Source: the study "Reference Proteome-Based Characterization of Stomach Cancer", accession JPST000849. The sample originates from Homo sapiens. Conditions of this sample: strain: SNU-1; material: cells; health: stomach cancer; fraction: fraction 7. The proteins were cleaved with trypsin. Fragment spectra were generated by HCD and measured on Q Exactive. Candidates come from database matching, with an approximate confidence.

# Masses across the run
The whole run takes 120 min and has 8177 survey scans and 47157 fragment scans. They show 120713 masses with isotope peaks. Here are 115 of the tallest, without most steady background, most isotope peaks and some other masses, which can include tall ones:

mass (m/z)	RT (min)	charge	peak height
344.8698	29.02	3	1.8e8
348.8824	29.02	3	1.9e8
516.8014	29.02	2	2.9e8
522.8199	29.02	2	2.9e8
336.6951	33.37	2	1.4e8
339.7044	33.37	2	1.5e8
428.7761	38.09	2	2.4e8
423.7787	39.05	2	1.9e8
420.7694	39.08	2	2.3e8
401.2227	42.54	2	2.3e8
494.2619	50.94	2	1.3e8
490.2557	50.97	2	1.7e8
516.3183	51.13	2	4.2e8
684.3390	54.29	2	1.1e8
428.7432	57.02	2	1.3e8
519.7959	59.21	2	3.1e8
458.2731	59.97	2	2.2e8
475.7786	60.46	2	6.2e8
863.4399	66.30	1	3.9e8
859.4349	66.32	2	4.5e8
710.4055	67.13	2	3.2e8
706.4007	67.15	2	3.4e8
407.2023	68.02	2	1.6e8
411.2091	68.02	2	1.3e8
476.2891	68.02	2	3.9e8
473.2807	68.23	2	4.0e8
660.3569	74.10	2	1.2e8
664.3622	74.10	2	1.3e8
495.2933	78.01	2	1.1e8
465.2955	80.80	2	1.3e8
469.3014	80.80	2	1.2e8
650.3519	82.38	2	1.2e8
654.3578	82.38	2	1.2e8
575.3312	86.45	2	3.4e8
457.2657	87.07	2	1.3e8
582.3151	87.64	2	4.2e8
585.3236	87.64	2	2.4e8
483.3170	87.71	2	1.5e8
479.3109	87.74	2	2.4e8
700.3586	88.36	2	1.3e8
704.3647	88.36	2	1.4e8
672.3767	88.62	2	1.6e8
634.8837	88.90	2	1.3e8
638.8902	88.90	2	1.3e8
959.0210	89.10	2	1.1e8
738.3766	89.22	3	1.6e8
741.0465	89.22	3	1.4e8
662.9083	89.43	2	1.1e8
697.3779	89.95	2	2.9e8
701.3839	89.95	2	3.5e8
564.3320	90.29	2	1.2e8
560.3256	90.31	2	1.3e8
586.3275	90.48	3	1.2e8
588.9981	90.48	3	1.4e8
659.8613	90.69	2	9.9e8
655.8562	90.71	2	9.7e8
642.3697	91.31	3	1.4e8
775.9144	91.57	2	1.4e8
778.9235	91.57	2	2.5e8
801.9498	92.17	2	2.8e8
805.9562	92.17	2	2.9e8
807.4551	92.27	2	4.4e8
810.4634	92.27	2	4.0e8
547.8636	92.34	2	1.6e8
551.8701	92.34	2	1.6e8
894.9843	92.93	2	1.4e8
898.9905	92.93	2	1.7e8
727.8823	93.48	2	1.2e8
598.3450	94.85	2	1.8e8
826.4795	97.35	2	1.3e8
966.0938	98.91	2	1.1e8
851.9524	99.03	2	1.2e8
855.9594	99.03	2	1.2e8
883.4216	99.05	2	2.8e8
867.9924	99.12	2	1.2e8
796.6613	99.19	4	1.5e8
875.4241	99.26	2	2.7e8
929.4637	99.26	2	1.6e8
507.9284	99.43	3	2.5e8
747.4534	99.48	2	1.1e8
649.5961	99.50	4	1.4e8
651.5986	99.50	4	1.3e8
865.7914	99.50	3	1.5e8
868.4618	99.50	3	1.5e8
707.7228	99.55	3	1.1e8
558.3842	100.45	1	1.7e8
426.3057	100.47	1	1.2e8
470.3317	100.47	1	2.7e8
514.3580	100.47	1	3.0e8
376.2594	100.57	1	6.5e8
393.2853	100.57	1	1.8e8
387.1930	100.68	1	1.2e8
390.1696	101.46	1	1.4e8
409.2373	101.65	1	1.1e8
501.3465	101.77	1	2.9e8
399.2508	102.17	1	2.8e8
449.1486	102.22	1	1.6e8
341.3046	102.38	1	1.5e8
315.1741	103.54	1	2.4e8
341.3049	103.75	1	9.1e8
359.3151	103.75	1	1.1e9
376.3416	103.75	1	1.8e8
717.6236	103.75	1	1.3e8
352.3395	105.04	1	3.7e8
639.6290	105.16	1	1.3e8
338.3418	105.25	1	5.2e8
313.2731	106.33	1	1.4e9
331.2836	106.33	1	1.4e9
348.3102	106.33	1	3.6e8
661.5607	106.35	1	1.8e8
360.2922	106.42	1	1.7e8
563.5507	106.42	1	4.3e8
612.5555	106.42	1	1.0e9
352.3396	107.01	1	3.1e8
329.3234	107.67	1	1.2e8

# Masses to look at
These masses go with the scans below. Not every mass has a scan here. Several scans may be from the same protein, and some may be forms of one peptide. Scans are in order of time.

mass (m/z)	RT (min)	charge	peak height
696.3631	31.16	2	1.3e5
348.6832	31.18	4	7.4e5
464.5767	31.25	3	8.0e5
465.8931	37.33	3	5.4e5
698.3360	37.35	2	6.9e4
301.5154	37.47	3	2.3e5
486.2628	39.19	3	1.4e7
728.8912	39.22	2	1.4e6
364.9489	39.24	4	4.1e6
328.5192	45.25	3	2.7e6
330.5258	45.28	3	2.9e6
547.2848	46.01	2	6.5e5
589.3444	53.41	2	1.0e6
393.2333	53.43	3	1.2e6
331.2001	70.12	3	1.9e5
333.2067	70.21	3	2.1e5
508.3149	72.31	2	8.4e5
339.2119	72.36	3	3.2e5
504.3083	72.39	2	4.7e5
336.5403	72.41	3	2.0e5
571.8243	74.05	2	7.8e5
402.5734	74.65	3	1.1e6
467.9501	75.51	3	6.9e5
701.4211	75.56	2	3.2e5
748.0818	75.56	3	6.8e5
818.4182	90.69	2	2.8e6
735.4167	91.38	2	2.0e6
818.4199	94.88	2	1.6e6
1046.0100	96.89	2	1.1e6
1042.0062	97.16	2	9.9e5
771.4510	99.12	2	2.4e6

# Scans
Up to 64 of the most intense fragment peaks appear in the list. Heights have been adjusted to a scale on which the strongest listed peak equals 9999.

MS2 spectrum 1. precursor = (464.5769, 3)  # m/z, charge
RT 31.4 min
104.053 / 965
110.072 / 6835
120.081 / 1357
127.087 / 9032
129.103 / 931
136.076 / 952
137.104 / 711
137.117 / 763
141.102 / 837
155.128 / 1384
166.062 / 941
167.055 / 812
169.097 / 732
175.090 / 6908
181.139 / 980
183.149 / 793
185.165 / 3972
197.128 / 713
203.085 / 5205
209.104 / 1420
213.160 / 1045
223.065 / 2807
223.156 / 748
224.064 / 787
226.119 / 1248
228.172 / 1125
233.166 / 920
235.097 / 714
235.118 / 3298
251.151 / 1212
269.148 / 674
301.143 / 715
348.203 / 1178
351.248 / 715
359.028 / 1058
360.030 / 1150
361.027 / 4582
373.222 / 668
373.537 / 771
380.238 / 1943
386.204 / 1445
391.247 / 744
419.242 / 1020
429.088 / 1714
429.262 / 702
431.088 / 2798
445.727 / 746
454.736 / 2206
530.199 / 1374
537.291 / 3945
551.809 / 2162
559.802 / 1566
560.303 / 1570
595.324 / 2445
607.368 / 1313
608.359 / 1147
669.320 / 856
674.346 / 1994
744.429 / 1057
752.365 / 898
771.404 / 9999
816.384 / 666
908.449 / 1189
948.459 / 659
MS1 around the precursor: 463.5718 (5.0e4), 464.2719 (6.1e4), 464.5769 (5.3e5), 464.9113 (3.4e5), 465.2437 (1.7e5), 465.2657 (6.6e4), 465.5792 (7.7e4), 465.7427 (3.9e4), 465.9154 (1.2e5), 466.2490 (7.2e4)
Peptide candidates:
1) AMAPLHPHPAGMR(+6) (almost certain)
Protein: Polymerase delta-interacting protein 3 (POLDIP3, Q9BY77)
Fragment assignments: 104.053 [imm. M], 110.072 [imm. H], 175.090 [a2], 181.139 [y1], 203.085 [b2], 226.119 [internal PAG], 269.148 [y5++], 348.203 [internal PLH], 373.537 [y10+++], 386.204 [y7++], 419.242 [internal APLH], 454.736 [y8++], 537.291 [y5], 559.802 [y10++], 560.303 [y10++ iso1], 595.324 [y11++], 674.346 [y6], 771.404 [y7], 908.449 [y8]

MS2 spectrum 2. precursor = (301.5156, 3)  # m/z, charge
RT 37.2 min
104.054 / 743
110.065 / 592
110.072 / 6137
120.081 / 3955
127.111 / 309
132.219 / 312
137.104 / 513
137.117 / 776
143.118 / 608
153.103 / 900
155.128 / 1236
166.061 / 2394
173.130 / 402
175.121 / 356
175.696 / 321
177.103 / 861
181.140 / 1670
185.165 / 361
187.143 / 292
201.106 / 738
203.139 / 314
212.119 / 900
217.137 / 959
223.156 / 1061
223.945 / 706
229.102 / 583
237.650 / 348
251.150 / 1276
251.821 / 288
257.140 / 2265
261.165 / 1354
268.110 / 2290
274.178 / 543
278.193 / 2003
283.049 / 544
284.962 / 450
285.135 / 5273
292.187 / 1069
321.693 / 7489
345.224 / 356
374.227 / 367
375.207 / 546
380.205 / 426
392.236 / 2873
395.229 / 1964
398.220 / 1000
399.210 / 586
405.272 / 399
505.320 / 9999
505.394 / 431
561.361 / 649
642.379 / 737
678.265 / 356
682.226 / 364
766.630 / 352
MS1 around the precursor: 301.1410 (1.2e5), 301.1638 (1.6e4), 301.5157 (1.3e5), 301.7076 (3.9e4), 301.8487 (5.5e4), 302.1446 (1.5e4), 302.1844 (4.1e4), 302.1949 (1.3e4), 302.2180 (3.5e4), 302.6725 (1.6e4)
Peptide candidates:
1) IFHINPR(+6) (almost certain)
Protein: DNA-directed RNA polymerase II subunit RPB1 (POLR2A, P24928)
Fragment assignments: 110.072 [imm. H], 120.081 [imm. F], 181.140 [y1], 223.156 [internal HI-CO], 251.150 [internal HI], 257.140 [internal FH-CO], 278.193 [y2], 285.135 [internal FH], 321.693 [y5++], 374.227 [y3-H2O], 375.207 [y3-NH3], 380.205 [b3-H2O], 392.236 [y3], 395.229 [y6++], 398.220 [b3], 505.320 [y4], 642.379 [y5]

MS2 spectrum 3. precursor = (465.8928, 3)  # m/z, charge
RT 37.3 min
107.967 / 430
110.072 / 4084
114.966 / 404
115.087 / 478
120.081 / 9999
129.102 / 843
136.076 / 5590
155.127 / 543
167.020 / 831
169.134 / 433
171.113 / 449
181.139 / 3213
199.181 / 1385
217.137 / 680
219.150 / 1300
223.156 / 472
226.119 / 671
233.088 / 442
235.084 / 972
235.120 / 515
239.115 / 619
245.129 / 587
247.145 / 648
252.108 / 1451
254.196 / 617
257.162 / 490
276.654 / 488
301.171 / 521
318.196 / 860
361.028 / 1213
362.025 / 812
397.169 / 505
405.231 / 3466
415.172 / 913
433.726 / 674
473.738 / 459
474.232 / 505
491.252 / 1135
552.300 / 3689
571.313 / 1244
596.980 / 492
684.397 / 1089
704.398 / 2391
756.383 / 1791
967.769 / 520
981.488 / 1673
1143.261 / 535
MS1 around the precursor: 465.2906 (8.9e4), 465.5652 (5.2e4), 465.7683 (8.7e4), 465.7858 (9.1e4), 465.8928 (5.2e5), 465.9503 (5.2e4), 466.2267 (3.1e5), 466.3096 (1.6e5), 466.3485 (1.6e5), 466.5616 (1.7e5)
Peptide candidates:
1) YNHPQGFFSHR(+6) (almost certain)
Protein: THO complex subunit 5 (THOC5, Q13769)
Fragment assignments: 110.072 [imm. H], 120.081 [imm. F], 136.076 [imm. Y], 181.139 [y1], 226.119 [internal PQ], 235.120 [internal HP], 252.108 [internal NH], 276.654 [y4++], 301.171 [y2-NH3], 318.196 [y2], 397.169 [b3-H2O], 405.231 [y3], 415.172 [b3], 433.726 [y7-H2O++], 491.252 [y8++], 552.300 [y4], 756.383 [y6], 981.488 [y8]

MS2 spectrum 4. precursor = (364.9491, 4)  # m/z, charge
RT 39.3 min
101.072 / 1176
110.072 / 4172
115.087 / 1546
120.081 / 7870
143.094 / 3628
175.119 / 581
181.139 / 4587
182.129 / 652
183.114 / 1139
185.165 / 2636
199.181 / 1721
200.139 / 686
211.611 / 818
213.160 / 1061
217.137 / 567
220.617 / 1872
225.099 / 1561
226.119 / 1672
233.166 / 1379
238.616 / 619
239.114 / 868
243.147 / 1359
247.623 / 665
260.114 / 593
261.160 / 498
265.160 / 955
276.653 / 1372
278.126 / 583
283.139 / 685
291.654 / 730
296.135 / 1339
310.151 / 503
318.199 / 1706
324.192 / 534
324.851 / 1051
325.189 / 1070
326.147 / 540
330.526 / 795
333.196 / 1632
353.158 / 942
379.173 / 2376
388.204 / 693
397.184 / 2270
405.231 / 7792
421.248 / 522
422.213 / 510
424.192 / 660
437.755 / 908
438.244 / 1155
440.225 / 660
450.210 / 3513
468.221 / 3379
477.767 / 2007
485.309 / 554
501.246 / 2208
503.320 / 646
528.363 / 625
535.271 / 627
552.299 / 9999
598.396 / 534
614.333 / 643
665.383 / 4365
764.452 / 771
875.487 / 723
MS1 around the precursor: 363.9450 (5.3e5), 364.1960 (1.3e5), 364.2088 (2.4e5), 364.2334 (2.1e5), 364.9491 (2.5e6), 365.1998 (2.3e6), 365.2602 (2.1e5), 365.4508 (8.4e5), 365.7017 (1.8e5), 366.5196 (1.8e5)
Peptide candidates:
1) ASHTAPQVLFSHR(+6) (almost certain)
Protein: Actin-related protein 2/3 complex subunit 2 (ARPC2, O15144)
Fragment assignments: 101.072 [imm. Q], 110.072 [imm. H], 120.081 [imm. F], 181.139 [y1], 185.165 [internal VL-CO], 213.160 [internal VL], 225.099 [internal SH], 226.119 [internal PQ], 233.166 [internal LF-CO], 239.114 [internal HT], 261.160 [internal LF], 276.653 [y4++], 278.126 [b3-H2O], 283.139 [b6++], 296.135 [b3], 310.151 [internal HTA], 318.199 [y2], 324.192 [y5-H2O++], 325.189 [internal PQV], 326.147 [internal SHT], 330.526 [y8+++], 333.196 [y5++], 379.173 [b4-H2O], 388.204 [y3-NH3], 397.184 [b4], 405.231 [y3], 437.755 [y7-H2O++], 438.244 [y7-NH3++], 440.225 [a5], 450.210 [b5-H2O], 468.221 [b5], 535.271 [y4-NH3], 552.299 [y4], 665.383 [y5], 764.452 [y6], 875.487 [y7-NH3]

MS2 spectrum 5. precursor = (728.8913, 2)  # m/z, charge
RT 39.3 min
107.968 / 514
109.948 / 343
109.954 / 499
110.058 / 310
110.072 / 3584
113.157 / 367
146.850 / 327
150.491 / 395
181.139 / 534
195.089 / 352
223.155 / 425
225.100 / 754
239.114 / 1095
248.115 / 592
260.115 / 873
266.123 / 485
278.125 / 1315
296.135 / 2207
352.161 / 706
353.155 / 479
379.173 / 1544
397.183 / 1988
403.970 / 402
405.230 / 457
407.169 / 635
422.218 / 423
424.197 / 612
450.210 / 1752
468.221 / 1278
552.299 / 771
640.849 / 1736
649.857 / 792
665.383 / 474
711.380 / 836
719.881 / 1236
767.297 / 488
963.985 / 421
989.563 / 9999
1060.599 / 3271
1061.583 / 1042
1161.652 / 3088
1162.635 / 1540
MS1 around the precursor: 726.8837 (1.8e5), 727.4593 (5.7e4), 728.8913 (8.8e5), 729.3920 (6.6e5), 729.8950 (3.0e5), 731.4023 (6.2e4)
The same neutral mass as scan 4, at another charge and at about the same time. Shared peaks include scan 4's b3, b4, b5, y1, y3, y4 and y5.
Peptide candidates:
1) ASHTAPQVLFSHR(+6) (almost certain)
Protein: Actin-related protein 2/3 complex subunit 2 (ARPC2, O15144)
Fragment assignments: 110.072 [imm. H], 181.139 [y1], 225.100 [internal SH], 239.114 [internal HT], 278.125 [b3-H2O], 296.135 [b3], 379.173 [b4-H2O], 397.183 [b4], 405.230 [y3], 450.210 [b5-H2O], 468.221 [b5], 552.299 [y4], 640.849 [y11-H2O++], 649.857 [y11++], 665.383 [y5], 719.881 [precursor-H2O++], 989.563 [y8], 1060.599 [y9], 1161.652 [y10]

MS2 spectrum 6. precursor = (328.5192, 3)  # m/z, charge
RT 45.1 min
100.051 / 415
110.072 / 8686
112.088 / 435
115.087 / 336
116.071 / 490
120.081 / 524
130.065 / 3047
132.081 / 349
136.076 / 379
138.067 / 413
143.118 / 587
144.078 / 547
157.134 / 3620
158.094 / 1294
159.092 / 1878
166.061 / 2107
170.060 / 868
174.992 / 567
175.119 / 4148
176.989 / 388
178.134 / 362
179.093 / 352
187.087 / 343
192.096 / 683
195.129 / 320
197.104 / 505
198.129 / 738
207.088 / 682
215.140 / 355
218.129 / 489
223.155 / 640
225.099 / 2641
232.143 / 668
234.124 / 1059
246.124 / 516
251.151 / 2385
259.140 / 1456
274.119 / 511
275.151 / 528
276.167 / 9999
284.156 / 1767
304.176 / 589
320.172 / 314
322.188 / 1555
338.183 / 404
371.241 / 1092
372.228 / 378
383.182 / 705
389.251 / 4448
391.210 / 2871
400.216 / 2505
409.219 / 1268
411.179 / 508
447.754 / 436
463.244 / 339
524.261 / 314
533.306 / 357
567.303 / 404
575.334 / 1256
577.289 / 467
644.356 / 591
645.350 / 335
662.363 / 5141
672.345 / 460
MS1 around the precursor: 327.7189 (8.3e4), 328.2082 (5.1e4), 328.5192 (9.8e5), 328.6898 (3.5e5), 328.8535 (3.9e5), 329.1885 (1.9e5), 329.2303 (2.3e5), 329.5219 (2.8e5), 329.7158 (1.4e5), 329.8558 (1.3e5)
Peptide candidates:
1) AIHSWLTR (almost certain)
Protein: Proteasome subunit beta type-4 (PSMB4, P28070)
Fragment assignments: 110.072 [imm. H], 112.088 [imm. R-NH3], 157.134 [a2], 158.094 [y1-NH3], 159.092 [imm. W], 175.119 [y1], 195.129 [y3++], 197.104 [internal HS-CO], 207.088 [internal HS-H2O], 215.140 [internal LT], 223.155 [internal IH-CO], 225.099 [internal HS], 246.124 [internal SW-CO], 251.151 [internal IH], 259.140 [y2-NH3], 274.119 [internal SW], 276.167 [y2], 304.176 [b3-H2O], 320.172 [internal IHS-H2O], 322.188 [b3], 338.183 [internal IHS], 371.241 [y3-H2O], 372.228 [y3-NH3], 389.251 [y3], 391.210 [b4-H2O], 400.216 [y6++], 409.219 [b4], 411.179 [internal HSW], 447.754 [y7-H2O++], 524.261 [internal IHSW], 575.334 [y4], 577.289 [b5-H2O], 644.356 [y5-H2O], 662.363 [y5]

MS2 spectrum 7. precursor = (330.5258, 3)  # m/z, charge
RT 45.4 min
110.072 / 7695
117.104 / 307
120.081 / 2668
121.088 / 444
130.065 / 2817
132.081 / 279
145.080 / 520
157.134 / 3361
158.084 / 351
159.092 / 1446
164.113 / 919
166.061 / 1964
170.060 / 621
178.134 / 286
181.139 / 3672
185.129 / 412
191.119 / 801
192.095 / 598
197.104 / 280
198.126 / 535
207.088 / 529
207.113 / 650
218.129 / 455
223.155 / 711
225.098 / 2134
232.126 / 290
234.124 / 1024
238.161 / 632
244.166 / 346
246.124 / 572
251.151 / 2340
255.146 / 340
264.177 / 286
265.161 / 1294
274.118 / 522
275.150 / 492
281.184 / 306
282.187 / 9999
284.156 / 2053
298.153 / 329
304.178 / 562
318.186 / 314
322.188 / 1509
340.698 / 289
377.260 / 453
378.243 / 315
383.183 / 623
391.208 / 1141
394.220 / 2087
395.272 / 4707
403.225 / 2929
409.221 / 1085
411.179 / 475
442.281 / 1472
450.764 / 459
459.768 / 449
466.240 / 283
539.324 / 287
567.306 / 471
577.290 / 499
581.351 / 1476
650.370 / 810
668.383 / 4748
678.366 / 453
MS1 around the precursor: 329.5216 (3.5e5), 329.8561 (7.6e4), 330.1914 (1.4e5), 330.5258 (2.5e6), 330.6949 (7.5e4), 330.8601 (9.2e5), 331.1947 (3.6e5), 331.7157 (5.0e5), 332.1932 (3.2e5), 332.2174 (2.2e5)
Relative to scan 6, this peptide measures about 6.02 Da heavier. Shared peaks include that scan's b3 and b4. Shifted by that mass: that scan's y1 to 181.139, y2 to 282.187, y3 to 395.272, y4 to 581.351, y5 to 668.383.
Peptide candidates:
1) AIHSWLTR(+6) (almost certain)
Protein: Proteasome subunit beta type-4 (PSMB4, P28070)
Fragment assignments: 110.072 [imm. H], 157.134 [a2], 159.092 [imm. W], 164.113 [y1-NH3], 181.139 [y1], 185.129 [b2], 197.104 [internal HS-CO], 207.088 [internal HS-H2O], 223.155 [internal IH-CO], 225.098 [internal HS], 246.124 [internal SW-CO], 251.151 [internal IH], 264.177 [y2-H2O], 265.161 [y2-NH3], 274.118 [internal SW], 282.187 [y2], 298.153 [b5++], 304.178 [b3-H2O], 322.188 [b3], 377.260 [y3-H2O], 378.243 [y3-NH3], 391.208 [b4-H2O], 394.220 [y6-H2O++], 395.272 [y3], 403.225 [y6++], 409.221 [b4], 411.179 [internal HSW], 450.764 [y7-H2O++], 459.768 [y7++], 577.290 [b5-H2O], 581.351 [y4], 650.370 [y5-H2O], 668.383 [y5]

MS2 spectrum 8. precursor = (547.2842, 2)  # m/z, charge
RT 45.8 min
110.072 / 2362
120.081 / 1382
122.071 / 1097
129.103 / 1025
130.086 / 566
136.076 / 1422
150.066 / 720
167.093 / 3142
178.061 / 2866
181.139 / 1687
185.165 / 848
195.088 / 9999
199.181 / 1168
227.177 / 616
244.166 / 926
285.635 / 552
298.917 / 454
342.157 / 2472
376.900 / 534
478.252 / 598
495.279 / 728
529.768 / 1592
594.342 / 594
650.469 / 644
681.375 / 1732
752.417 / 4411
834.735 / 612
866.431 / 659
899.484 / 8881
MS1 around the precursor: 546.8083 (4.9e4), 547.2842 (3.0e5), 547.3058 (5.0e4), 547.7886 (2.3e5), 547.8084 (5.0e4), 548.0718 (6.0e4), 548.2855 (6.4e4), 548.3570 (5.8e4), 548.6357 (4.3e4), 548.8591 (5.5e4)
Peptide candidates:
1) GHFASVWQR(+6) (almost certain)
Protein: Aspartyl/asparaginyl beta-hydroxylase (ASPH, Q12797)
Fragment assignments: 110.072 [imm. H], 120.081 [imm. F], 167.093 [a2], 181.139 [y1], 195.088 [b2], 342.157 [b3], 478.252 [y3-NH3], 495.279 [y3], 594.342 [y4], 681.375 [y5], 752.417 [y6], 899.484 [y7]

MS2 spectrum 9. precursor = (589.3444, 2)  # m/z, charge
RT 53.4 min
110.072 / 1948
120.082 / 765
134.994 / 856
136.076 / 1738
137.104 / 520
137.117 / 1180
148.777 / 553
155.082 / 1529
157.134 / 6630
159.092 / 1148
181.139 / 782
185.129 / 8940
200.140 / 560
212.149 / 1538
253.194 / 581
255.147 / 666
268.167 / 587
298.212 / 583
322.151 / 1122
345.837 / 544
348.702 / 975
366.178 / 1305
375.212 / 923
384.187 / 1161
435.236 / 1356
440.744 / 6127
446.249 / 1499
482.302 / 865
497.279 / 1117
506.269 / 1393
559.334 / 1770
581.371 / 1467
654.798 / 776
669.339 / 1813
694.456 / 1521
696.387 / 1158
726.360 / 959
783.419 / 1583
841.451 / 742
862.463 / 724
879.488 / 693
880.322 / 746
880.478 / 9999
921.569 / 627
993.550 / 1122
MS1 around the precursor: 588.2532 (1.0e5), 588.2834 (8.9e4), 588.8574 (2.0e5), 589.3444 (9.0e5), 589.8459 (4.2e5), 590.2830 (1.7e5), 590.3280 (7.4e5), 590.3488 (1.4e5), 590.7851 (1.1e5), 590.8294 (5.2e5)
Peptide candidates:
1) AIIPSHLAYGK(+8) (almost certain)
Protein: Peptidyl-prolyl cis-trans isomerase FKBP11 (FKBP11, Q9NYL4)
Fragment assignments: 110.072 [imm. H], 136.076 [imm. Y], 137.117 [y1-H2O], 157.134 [a2], 185.129 [b2], 212.149 [y2], 298.212 [b3], 322.151 [internal PSH], 348.702 [y6++], 375.212 [y3], 435.236 [internal IPSH], 440.744 [y8++], 446.249 [y4], 482.302 [b5], 497.279 [y9++], 506.269 [internal PSHLA], 559.334 [y5], 669.339 [internal PSHLAY], 696.387 [y6], 783.419 [y7], 862.463 [y8-H2O], 880.478 [y8], 993.550 [y9]

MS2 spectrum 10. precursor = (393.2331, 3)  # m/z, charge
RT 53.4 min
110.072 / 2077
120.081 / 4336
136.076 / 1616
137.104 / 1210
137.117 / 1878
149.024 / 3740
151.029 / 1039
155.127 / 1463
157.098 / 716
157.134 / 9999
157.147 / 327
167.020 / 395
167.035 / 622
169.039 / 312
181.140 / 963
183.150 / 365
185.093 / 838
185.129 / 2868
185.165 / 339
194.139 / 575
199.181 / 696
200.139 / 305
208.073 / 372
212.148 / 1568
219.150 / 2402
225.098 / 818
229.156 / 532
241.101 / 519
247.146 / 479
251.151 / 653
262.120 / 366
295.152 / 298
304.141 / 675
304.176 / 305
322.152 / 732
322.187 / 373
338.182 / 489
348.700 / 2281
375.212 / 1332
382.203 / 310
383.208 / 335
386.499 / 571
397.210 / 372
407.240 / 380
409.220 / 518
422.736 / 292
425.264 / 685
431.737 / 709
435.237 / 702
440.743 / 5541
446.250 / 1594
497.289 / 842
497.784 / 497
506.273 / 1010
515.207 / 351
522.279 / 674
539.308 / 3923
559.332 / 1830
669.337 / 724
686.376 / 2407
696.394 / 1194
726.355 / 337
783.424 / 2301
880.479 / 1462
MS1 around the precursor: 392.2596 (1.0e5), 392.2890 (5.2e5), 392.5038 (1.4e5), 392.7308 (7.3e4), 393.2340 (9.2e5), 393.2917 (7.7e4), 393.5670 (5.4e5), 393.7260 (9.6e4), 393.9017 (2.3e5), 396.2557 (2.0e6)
The same neutral mass as scan 9, at another charge and at about the same time. Recurring here: that scan's y4, y5, y6, y6++, y7, y8, y8++ and y9++.
Peptide candidates:
1) AIIPSHLAYGK(+8) (almost certain)
Protein: Peptidyl-prolyl cis-trans isomerase FKBP11 (FKBP11, Q9NYL4)
Fragment assignments: 110.072 [imm. H], 136.076 [imm. Y], 137.117 [y1-H2O], 155.127 [y1], 157.098 [internal PS-CO], 157.134 [a2], 185.093 [internal PS], 185.129 [b2], 194.139 [y2-H2O], 212.148 [y2], 225.098 [internal SH], 251.151 [internal HL], 304.141 [internal PSH-H2O], 322.152 [internal PSH], 322.187 [internal HLA], 338.182 [internal SHL], 348.700 [y6++], 375.212 [y3], 383.208 [y7-H2O++], 409.220 [internal SHLA], 431.737 [y8-H2O++], 435.237 [internal IPSH], 440.743 [y8++], 446.250 [y4], 497.289 [y9++], 506.273 [internal PSHLA], 559.332 [y5], 669.337 [internal PSHLAY], 696.394 [y6], 783.424 [y7], 880.479 [y8]

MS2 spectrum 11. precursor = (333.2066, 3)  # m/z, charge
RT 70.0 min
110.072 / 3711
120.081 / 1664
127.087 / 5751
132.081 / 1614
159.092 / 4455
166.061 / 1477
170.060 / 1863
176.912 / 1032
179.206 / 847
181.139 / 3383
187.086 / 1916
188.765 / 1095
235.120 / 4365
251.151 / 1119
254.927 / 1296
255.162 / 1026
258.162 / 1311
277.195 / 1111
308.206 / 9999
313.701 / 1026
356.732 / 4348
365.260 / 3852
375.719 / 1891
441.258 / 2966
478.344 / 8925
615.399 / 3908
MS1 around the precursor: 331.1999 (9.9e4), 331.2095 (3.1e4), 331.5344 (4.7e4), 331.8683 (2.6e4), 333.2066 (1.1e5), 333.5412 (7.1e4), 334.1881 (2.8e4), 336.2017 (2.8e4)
Peptide candidates:
1) VWPHLALR(+6) (almost certain)
Protein: FAD-dependent oxidoreductase domain-containing protein 1 (FOXRED1, Q96CU9)
Fragment assignments: 110.072 [imm. H], 159.092 [imm. W], 181.139 [y1], 235.120 [internal PH], 251.151 [internal HL], 258.162 [a2], 277.195 [y2-NH3], 308.206 [y5++], 356.732 [y6++], 365.260 [y3], 441.258 [y7-NH3++], 478.344 [y4], 615.399 [y5]

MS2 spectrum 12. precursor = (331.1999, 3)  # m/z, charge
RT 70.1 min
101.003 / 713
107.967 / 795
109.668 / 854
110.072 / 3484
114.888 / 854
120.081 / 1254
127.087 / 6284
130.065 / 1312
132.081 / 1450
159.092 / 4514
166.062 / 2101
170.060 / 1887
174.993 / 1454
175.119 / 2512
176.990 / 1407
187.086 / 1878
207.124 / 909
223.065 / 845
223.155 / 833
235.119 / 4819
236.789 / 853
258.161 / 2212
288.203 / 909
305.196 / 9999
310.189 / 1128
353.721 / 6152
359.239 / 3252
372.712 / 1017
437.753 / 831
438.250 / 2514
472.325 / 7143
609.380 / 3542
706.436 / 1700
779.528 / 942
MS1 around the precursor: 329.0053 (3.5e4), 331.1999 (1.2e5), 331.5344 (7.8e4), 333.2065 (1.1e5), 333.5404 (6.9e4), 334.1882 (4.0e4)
Against scan 11, the neutral mass is about 6.02 Da lighter. Shifted by that mass, divided by the ion's charge: scan 11's y1 to 175.119, y3 to 359.239, y4 to 472.325, y5 to 609.380, y5++ to 305.196.
Peptide candidates:
1) VWPHLALR (almost certain)
Protein: FAD-dependent oxidoreductase domain-containing protein 1 (FOXRED1, Q96CU9)
Fragment assignments: 110.072 [imm. H], 159.092 [imm. W], 175.119 [y1], 207.124 [internal PH-CO], 235.119 [internal PH], 258.161 [a2], 288.203 [y2], 305.196 [y5++], 353.721 [y6++], 359.239 [y3], 438.250 [y7-NH3++], 472.325 [y4], 609.380 [y5], 706.436 [y6]

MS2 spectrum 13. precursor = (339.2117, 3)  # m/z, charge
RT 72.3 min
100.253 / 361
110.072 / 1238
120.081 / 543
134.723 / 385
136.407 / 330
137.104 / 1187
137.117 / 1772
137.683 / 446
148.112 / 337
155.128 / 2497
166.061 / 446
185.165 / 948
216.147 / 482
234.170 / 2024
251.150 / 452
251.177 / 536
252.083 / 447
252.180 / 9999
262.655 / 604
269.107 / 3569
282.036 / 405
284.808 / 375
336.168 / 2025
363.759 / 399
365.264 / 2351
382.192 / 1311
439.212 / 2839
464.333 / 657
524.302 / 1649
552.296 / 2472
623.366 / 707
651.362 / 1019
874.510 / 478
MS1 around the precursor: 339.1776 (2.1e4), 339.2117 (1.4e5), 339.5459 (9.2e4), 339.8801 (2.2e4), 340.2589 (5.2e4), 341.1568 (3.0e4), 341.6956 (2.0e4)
Peptide candidates:
1) MHLGLVIPK(+8) (almost certain)
Protein: Aspartyl/asparaginyl beta-hydroxylase (ASPH, Q12797)
Fragment assignments: 110.072 [imm. H], 137.117 [y1-H2O], 155.128 [y1], 234.170 [y2-H2O], 251.150 [internal HL], 252.180 [y2], 269.107 [b2], 365.264 [y3], 382.192 [b3], 439.212 [b4], 464.333 [y4], 524.302 [a5], 552.296 [b5], 623.366 [a6], 651.362 [b6]

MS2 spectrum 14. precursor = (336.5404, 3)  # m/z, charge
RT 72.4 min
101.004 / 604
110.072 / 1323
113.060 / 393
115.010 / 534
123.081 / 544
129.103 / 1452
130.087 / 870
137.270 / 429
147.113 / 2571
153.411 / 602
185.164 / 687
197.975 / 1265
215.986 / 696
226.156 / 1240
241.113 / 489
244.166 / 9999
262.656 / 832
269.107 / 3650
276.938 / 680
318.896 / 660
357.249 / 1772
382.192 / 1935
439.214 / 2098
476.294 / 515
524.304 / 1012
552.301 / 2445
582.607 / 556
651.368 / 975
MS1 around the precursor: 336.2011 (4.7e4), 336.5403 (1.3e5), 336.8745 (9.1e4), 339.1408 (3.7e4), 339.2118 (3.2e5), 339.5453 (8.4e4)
Against scan 13, the neutral mass is about 8.01 Da lighter. Recurring here: scan 13's b2, b3, b4, b5 and b6. Shifted by that mass: scan 13's y1 to 147.113, y2 to 244.166, y3 to 357.249.
Peptide candidates:
1) MHLGLVIPK (almost certain)
Protein: Aspartyl/asparaginyl beta-hydroxylase (ASPH, Q12797)
Fragment assignments: 110.072 [imm. H], 129.103 [y1-H2O], 130.087 [y1-NH3], 147.113 [y1], 226.156 [y2-H2O], 241.113 [a2], 244.166 [y2], 269.107 [b2], 357.249 [y3], 382.192 [b3], 439.214 [b4], 524.304 [a5], 552.301 [b5], 651.368 [b6]

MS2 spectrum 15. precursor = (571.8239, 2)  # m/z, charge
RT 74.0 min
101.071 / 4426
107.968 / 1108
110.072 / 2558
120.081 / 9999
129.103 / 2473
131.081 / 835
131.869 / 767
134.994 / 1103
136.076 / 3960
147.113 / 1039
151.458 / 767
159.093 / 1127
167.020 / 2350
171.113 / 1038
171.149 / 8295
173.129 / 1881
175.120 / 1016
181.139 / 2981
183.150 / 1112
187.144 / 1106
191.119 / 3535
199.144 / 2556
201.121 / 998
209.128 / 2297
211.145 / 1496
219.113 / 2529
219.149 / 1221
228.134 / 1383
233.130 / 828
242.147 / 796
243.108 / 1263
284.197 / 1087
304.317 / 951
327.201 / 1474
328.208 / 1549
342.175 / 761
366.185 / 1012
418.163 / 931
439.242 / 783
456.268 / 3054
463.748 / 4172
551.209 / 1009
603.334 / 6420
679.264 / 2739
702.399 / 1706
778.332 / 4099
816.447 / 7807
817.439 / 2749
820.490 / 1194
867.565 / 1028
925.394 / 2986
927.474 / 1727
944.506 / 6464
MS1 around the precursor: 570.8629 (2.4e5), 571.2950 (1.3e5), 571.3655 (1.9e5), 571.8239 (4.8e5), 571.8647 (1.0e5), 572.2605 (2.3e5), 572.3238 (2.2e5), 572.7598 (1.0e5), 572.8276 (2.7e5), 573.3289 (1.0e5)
Peptide candidates:
1) VVQNVFQFR(+6) (almost certain)
Protein: Dimethyladenosine transferase 1, mitochondrial (TFB1M, Q8WVM0)
Fragment assignments: 101.071 [imm. Q], 120.081 [imm. F], 171.149 [a2], 181.139 [y1], 199.144 [b2], 228.134 [internal VQ], 243.108 [internal QN], 327.201 [b3], 328.208 [y2], 342.175 [internal VQN], 439.242 [y3-NH3], 456.268 [y3], 603.334 [y4], 702.399 [y5], 816.447 [y6], 927.474 [y7-NH3], 944.506 [y7]

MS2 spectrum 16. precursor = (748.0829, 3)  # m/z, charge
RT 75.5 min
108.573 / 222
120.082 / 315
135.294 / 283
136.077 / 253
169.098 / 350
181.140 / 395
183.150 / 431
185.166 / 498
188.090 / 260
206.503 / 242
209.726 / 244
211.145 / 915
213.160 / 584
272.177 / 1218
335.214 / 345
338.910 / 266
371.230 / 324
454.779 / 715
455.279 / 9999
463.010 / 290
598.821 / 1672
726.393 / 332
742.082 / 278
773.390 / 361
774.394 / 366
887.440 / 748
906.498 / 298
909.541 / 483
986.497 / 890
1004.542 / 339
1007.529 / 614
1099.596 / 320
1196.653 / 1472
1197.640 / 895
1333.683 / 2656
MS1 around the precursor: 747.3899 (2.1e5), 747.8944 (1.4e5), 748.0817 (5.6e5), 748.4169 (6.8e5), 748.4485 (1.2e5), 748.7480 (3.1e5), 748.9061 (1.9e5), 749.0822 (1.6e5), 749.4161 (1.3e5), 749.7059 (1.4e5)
Peptide candidates:
1) VLMATNR(+6)PDTLDPALMR(+6)PGR(+6) (highly likely)
Protein: 26S proteasome regulatory subunit 7 (PSMC2, P35998)
Fragment assignments: 169.098 [internal PA], 181.140 [y1], 185.166 [a2], 213.160 [b2], 335.214 [y3], 371.230 [y6++], 455.279 [y8++], 742.082 [precursor-H2O+++], 909.541 [y8], 1004.542 [b9], 1333.683 [b12]

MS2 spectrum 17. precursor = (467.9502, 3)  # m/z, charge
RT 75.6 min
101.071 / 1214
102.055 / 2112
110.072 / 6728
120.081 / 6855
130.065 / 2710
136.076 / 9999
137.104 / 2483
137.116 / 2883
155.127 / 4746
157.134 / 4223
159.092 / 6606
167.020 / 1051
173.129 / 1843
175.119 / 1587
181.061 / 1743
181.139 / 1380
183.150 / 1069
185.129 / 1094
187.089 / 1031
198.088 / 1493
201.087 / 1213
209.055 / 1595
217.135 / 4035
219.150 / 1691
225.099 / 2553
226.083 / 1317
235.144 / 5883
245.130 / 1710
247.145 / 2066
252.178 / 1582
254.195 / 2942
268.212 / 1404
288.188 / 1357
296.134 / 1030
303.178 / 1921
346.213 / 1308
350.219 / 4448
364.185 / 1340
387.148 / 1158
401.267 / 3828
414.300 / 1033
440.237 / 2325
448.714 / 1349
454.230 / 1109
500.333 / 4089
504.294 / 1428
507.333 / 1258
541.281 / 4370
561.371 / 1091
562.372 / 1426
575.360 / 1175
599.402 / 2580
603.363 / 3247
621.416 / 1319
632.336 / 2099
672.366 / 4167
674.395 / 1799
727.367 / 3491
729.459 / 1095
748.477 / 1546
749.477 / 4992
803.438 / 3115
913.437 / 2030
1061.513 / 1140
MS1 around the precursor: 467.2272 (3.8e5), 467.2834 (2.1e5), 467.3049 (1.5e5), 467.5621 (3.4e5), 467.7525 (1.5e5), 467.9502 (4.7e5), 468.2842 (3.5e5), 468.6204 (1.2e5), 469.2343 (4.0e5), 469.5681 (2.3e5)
Peptide candidates:
1) LVHPGVAEVVFVK(+8) (almost certain)
Protein: Polymerase delta-interacting protein 3 (POLDIP3, Q9BY77)
Fragment assignments: 102.055 [imm. E], 110.072 [imm. H], 120.081 [imm. F], 137.116 [y1-H2O], 155.127 [y1], 254.195 [y2], 346.213 [internal VVF], 350.219 [b3], 401.267 [y3], 454.230 [internal PGVAE], 500.333 [y4], 504.294 [b5], 599.402 [y5], 603.363 [b6], 674.395 [b7], 803.438 [b8]

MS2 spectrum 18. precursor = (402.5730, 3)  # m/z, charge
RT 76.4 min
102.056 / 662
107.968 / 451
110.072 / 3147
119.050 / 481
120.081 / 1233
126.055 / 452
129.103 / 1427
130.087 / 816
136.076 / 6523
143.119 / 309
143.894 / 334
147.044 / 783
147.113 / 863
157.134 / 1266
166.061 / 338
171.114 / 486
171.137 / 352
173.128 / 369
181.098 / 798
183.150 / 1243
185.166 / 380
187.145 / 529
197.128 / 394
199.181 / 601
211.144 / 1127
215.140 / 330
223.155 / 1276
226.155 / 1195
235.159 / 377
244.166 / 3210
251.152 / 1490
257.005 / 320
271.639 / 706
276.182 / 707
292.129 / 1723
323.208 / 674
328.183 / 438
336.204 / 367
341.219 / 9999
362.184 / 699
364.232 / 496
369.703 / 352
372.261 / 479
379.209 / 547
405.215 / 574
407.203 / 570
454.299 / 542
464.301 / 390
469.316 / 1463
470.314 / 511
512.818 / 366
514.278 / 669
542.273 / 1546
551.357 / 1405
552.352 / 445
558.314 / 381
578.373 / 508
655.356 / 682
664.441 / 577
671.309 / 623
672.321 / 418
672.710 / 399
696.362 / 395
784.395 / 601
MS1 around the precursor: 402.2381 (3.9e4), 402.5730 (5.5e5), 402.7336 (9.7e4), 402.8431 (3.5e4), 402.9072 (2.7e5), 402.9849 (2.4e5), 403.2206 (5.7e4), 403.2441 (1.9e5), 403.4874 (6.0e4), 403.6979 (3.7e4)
Peptide candidates:
1) YQIHIPLPPK (almost certain)
Protein: 26S proteasome regulatory subunit 7 (PSMC2, P35998)
Fragment assignments: 110.072 [imm. H], 129.103 [y1-H2O], 130.087 [y1-NH3], 136.076 [imm. Y], 147.113 [y1], 171.114 [y3++], 183.150 [internal IP-CO], 211.144 [internal IP], 223.155 [internal IH-CO], 226.155 [y2-H2O], 244.166 [y2], 251.152 [internal IH], 271.639 [b4++], 276.182 [y5++], 292.129 [b2], 323.208 [y3-H2O], 328.183 [b5++], 341.219 [y3], 379.209 [internal QIH], 405.215 [b3], 454.299 [y4], 514.278 [a4], 542.273 [b4], 551.357 [y5], 655.356 [b5], 664.441 [y6]

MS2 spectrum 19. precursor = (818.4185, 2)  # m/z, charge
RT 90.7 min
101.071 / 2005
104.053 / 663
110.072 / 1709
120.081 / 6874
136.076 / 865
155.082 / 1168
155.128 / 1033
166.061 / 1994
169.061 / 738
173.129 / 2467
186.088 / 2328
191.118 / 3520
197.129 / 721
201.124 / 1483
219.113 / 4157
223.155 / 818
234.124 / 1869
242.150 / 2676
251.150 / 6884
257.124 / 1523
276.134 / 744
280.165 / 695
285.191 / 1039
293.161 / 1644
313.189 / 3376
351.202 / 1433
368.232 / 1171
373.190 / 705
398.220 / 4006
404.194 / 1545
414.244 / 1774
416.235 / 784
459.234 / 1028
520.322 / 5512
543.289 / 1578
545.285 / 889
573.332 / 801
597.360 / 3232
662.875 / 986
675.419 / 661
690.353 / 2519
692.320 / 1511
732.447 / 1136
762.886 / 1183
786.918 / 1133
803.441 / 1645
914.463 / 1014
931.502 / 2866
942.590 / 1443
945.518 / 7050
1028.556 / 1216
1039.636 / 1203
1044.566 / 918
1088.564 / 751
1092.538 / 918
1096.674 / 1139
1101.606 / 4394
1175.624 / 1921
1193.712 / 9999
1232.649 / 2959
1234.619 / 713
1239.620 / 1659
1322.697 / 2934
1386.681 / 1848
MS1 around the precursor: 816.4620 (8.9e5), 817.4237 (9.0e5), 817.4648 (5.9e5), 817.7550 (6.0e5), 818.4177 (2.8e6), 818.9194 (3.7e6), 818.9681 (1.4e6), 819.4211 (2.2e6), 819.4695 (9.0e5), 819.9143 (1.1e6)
Peptide candidates:
1) FAGQMGIQLFETSAK(+8) (almost certain)
Protein: Ras-related protein Rab-35 (RAB35, Q15286)
Fragment assignments: 101.071 [imm. Q], 104.053 [imm. M], 120.081 [imm. F], 155.128 [y1], 191.118 [a2], 219.113 [b2], 257.124 [internal AGQ], 276.134 [b3], 404.194 [b4], 414.244 [y4], 543.289 [y5], 690.353 [y6], 803.441 [y7], 914.463 [y8-NH3], 931.502 [y8], 1101.606 [y10], 1232.649 [y11]

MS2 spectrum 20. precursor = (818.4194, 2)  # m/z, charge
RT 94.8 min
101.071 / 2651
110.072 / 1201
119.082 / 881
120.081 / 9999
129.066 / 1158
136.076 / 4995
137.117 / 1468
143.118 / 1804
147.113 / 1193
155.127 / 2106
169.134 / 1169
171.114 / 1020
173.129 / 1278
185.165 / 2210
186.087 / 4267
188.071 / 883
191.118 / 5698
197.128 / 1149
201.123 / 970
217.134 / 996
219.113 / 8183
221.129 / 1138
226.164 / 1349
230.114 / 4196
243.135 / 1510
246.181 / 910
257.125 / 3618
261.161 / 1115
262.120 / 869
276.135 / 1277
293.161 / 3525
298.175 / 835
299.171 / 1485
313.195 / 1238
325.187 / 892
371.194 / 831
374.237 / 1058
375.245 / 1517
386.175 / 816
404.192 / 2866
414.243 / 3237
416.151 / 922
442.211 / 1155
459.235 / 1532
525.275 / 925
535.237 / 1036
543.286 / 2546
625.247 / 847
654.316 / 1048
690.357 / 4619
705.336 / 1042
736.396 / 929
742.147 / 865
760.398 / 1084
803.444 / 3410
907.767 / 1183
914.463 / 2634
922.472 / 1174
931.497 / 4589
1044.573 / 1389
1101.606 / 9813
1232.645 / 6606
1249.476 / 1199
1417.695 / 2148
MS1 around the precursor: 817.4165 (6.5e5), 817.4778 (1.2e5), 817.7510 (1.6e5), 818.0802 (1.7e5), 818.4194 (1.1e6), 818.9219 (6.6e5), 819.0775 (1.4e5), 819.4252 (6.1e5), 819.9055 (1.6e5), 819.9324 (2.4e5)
The same precursor as scan 19, but 4 min later. Recurring here: scan 19's y1, y4, y5, y6, y7, y8, y10 and y11.
Peptide candidates:
1) FAGQMGIQLFETSAK(+8) (almost certain)
Protein: Ras-related protein Rab-35 (RAB35, Q15286)
Fragment assignments: 101.071 [imm. Q], 120.081 [imm. F], 129.066 [internal AG], 137.117 [y1-H2O], 143.118 [internal GI-CO], 155.127 [y1], 171.114 [internal GI], 186.087 [internal GQ], 191.118 [a2], 219.113 [b2], 226.164 [y2], 257.125 [internal AGQ], 261.161 [internal LF], 276.135 [b3], 299.171 [internal GIQ], 313.195 [y3], 386.175 [b4-H2O], 404.192 [b4], 414.243 [y4], 525.275 [y5-H2O], 535.237 [b5], 543.286 [y5], 690.357 [y6], 705.336 [b7], 803.444 [y7], 914.463 [y8-NH3], 931.497 [y8], 1044.573 [y9], 1101.606 [y10], 1232.645 [y11]

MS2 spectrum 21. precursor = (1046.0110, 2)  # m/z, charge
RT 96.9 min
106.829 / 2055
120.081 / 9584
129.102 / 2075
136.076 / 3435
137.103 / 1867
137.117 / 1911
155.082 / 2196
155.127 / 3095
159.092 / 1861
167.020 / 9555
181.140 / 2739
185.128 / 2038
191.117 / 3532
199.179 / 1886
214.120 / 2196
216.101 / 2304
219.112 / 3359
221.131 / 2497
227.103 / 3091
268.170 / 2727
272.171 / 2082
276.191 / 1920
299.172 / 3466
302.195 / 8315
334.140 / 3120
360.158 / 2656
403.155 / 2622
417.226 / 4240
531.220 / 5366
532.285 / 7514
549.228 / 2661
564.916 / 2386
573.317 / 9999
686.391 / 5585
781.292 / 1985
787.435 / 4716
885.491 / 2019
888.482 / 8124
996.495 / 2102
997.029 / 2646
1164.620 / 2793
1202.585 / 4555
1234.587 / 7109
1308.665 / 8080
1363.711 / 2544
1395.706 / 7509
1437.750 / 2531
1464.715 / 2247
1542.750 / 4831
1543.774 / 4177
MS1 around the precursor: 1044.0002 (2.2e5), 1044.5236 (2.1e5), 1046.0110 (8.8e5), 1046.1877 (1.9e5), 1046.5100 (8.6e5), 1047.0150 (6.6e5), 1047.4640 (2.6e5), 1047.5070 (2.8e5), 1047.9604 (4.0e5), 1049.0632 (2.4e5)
Peptide candidates:
1) FADNTFSGSYITTIGVDFK(+8) (almost certain)
Protein: Ras-related protein Rab-35 (RAB35, Q15286)
Fragment assignments: 120.081 [imm. F], 136.076 [imm. Y], 137.117 [y1-H2O], 155.127 [y1], 191.117 [a2], 219.112 [b2], 302.195 [y2], 334.140 [b3], 417.226 [y3], 531.220 [b5-H2O], 549.228 [b5], 573.317 [y5], 686.391 [y6], 787.435 [y7], 888.482 [y8], 1164.620 [y10], 1395.706 [y13]

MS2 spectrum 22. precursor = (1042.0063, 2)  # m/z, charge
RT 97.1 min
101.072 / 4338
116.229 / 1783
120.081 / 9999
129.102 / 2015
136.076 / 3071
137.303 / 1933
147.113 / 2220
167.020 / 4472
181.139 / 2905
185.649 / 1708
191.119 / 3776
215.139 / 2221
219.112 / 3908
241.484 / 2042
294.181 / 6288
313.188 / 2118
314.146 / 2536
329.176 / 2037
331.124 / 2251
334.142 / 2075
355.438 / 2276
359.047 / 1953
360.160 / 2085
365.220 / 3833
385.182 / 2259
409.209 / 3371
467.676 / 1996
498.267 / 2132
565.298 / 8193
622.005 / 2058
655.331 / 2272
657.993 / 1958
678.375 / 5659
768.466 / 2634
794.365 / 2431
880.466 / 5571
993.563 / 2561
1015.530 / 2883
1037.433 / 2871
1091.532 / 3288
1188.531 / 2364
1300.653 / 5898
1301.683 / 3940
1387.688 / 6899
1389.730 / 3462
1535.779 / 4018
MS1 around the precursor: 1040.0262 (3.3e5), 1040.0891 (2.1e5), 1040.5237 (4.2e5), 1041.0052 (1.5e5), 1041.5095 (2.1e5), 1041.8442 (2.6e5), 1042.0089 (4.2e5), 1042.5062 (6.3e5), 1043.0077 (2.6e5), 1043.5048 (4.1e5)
Against scan 21, the neutral mass is about 8.01 Da lighter. Recurring here: scan 21's b2 and b3. Shifted by that mass: scan 21's y1 to 147.113, y2 to 294.181, y3 to 409.209, y5 to 565.298, y6 to 678.375.
Peptide candidates:
1) FADNTFSGSYITTIGVDFK (almost certain)
Protein: Ras-related protein Rab-35 (RAB35, Q15286)
Fragment assignments: 120.081 [imm. F], 129.102 [y1-H2O], 136.076 [imm. Y], 147.113 [y1], 191.119 [a2], 215.139 [internal IT], 219.112 [b2], 294.181 [y2], 331.124 [internal DNT], 334.142 [b3], 409.209 [y3], 565.298 [y5], 678.375 [y6], 880.466 [y8], 993.563 [y9], 1300.653 [y12], 1387.688 [y13]

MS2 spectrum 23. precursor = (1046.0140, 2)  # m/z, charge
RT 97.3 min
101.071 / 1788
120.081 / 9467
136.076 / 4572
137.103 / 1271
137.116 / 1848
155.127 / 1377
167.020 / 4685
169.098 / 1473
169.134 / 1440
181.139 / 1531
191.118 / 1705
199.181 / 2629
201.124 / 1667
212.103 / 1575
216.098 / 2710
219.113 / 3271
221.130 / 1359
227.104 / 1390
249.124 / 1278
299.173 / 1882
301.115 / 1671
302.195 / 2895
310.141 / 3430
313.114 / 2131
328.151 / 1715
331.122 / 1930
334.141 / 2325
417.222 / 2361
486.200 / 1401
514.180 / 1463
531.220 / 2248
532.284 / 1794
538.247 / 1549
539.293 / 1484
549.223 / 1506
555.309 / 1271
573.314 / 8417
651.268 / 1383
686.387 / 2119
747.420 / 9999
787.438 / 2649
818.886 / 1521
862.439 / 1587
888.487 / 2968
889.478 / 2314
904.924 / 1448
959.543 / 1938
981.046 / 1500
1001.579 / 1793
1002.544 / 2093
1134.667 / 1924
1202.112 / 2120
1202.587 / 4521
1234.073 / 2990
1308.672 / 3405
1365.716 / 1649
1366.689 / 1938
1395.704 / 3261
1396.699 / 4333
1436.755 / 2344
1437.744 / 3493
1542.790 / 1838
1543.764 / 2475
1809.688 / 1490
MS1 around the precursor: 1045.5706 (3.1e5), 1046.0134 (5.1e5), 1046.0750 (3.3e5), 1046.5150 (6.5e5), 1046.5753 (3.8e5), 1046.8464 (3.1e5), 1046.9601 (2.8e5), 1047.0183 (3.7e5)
The same precursor as scan 21 and at about the same time. The peaks in common include that scan's y1, y2, y3, y5, y6, y7, y8 and y13.
Peptide candidates:
1) FADNTFSGSYITTIGVDFK(+8) (almost certain)
Protein: Ras-related protein Rab-35 (RAB35, Q15286)
Fragment assignments: 120.081 [imm. F], 136.076 [imm. Y], 137.116 [y1-H2O], 155.127 [y1], 191.118 [a2], 219.113 [b2], 301.115 [internal ADN], 302.195 [y2], 313.114 [internal DNT-H2O], 331.122 [internal DNT], 334.141 [b3], 417.222 [y3], 531.220 [b5-H2O], 549.223 [b5], 555.309 [y5-H2O], 573.314 [y5], 686.387 [y6], 787.438 [y7], 888.487 [y8], 1001.579 [y9], 1308.672 [y12], 1395.704 [y13], 1396.699 [y13 iso1], 1542.790 [y14]

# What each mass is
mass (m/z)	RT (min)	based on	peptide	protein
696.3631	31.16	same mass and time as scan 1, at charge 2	AMAPLHPHPAGMR(+6)	POLDIP3
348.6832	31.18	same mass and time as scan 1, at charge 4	AMAPLHPHPAGMR(+6)	POLDIP3
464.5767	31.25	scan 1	AMAPLHPHPAGMR(+6)	POLDIP3
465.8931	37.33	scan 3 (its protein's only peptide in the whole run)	YNHPQGFFSHR(+6)	THOC5 (rests on one peptide)
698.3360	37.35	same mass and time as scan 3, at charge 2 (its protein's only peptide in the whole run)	YNHPQGFFSHR(+6)	THOC5 (rests on one peptide)
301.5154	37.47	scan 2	IFHINPR(+6)	POLR2A
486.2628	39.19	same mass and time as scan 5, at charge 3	ASHTAPQVLFSHR(+6)	ARPC2
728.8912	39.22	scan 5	ASHTAPQVLFSHR(+6)	ARPC2
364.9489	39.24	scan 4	ASHTAPQVLFSHR(+6)	ARPC2
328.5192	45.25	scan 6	AIHSWLTR	PSMB4
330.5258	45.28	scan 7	AIHSWLTR(+6)	PSMB4
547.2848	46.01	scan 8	GHFASVWQR(+6)	ASPH
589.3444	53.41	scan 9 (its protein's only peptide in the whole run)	AIIPSHLAYGK(+8)	FKBP11 (rests on one peptide)
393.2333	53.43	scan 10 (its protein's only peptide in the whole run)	AIIPSHLAYGK(+8)	FKBP11 (rests on one peptide)
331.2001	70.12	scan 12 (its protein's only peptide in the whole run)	VWPHLALR	FOXRED1 (rests on one peptide)
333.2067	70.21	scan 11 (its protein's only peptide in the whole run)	VWPHLALR(+6)	FOXRED1 (rests on one peptide)
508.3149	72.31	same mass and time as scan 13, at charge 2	MHLGLVIPK(+8)	ASPH
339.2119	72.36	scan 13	MHLGLVIPK(+8)	ASPH
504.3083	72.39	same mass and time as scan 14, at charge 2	MHLGLVIPK	ASPH
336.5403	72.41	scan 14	MHLGLVIPK	ASPH
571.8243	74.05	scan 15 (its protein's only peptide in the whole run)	VVQNVFQFR(+6)	TFB1M (rests on one peptide)
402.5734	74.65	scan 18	YQIHIPLPPK	PSMC2
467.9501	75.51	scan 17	LVHPGVAEVVFVK(+8)	POLDIP3
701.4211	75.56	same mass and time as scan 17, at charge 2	LVHPGVAEVVFVK(+8)	POLDIP3
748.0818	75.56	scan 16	VLMATNR(+6)PDTLDPALMR(+6)PGR(+6)	PSMC2
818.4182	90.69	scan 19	FAGQMGIQLFETSAK(+8)	RAB35
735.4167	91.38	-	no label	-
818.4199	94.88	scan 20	FAGQMGIQLFETSAK(+8)	RAB35
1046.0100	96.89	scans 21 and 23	FADNTFSGSYITTIGVDFK(+8)	RAB35
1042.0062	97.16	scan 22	FADNTFSGSYITTIGVDFK	RAB35
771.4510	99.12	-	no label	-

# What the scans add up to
- Scans 1 and 17: 2 peptides of Polymerase delta-interacting protein 3 (POLDIP3, Q9BY77). These scans cover residues 156-168 and 311-323 of its 421 residues.
- Scans 8, 13 and 14: 2 peptides of Aspartyl/asparaginyl beta-hydroxylase (ASPH, Q12797). These scans cover residues 554-562 and 689-697 of its 758 residues.
- Scans 16 and 18: 2 peptides of 26S proteasome regulatory subunit 7 (PSMC2, P35998). These scans cover residues 147-156 and 317-336 of its 433 residues.
- Scans 19, 20, 21, 22 and 23: 2 peptides of Ras-related protein Rab-35 (RAB35, Q15286). These scans cover residues 28-46 and 138-152 of its 201 residues.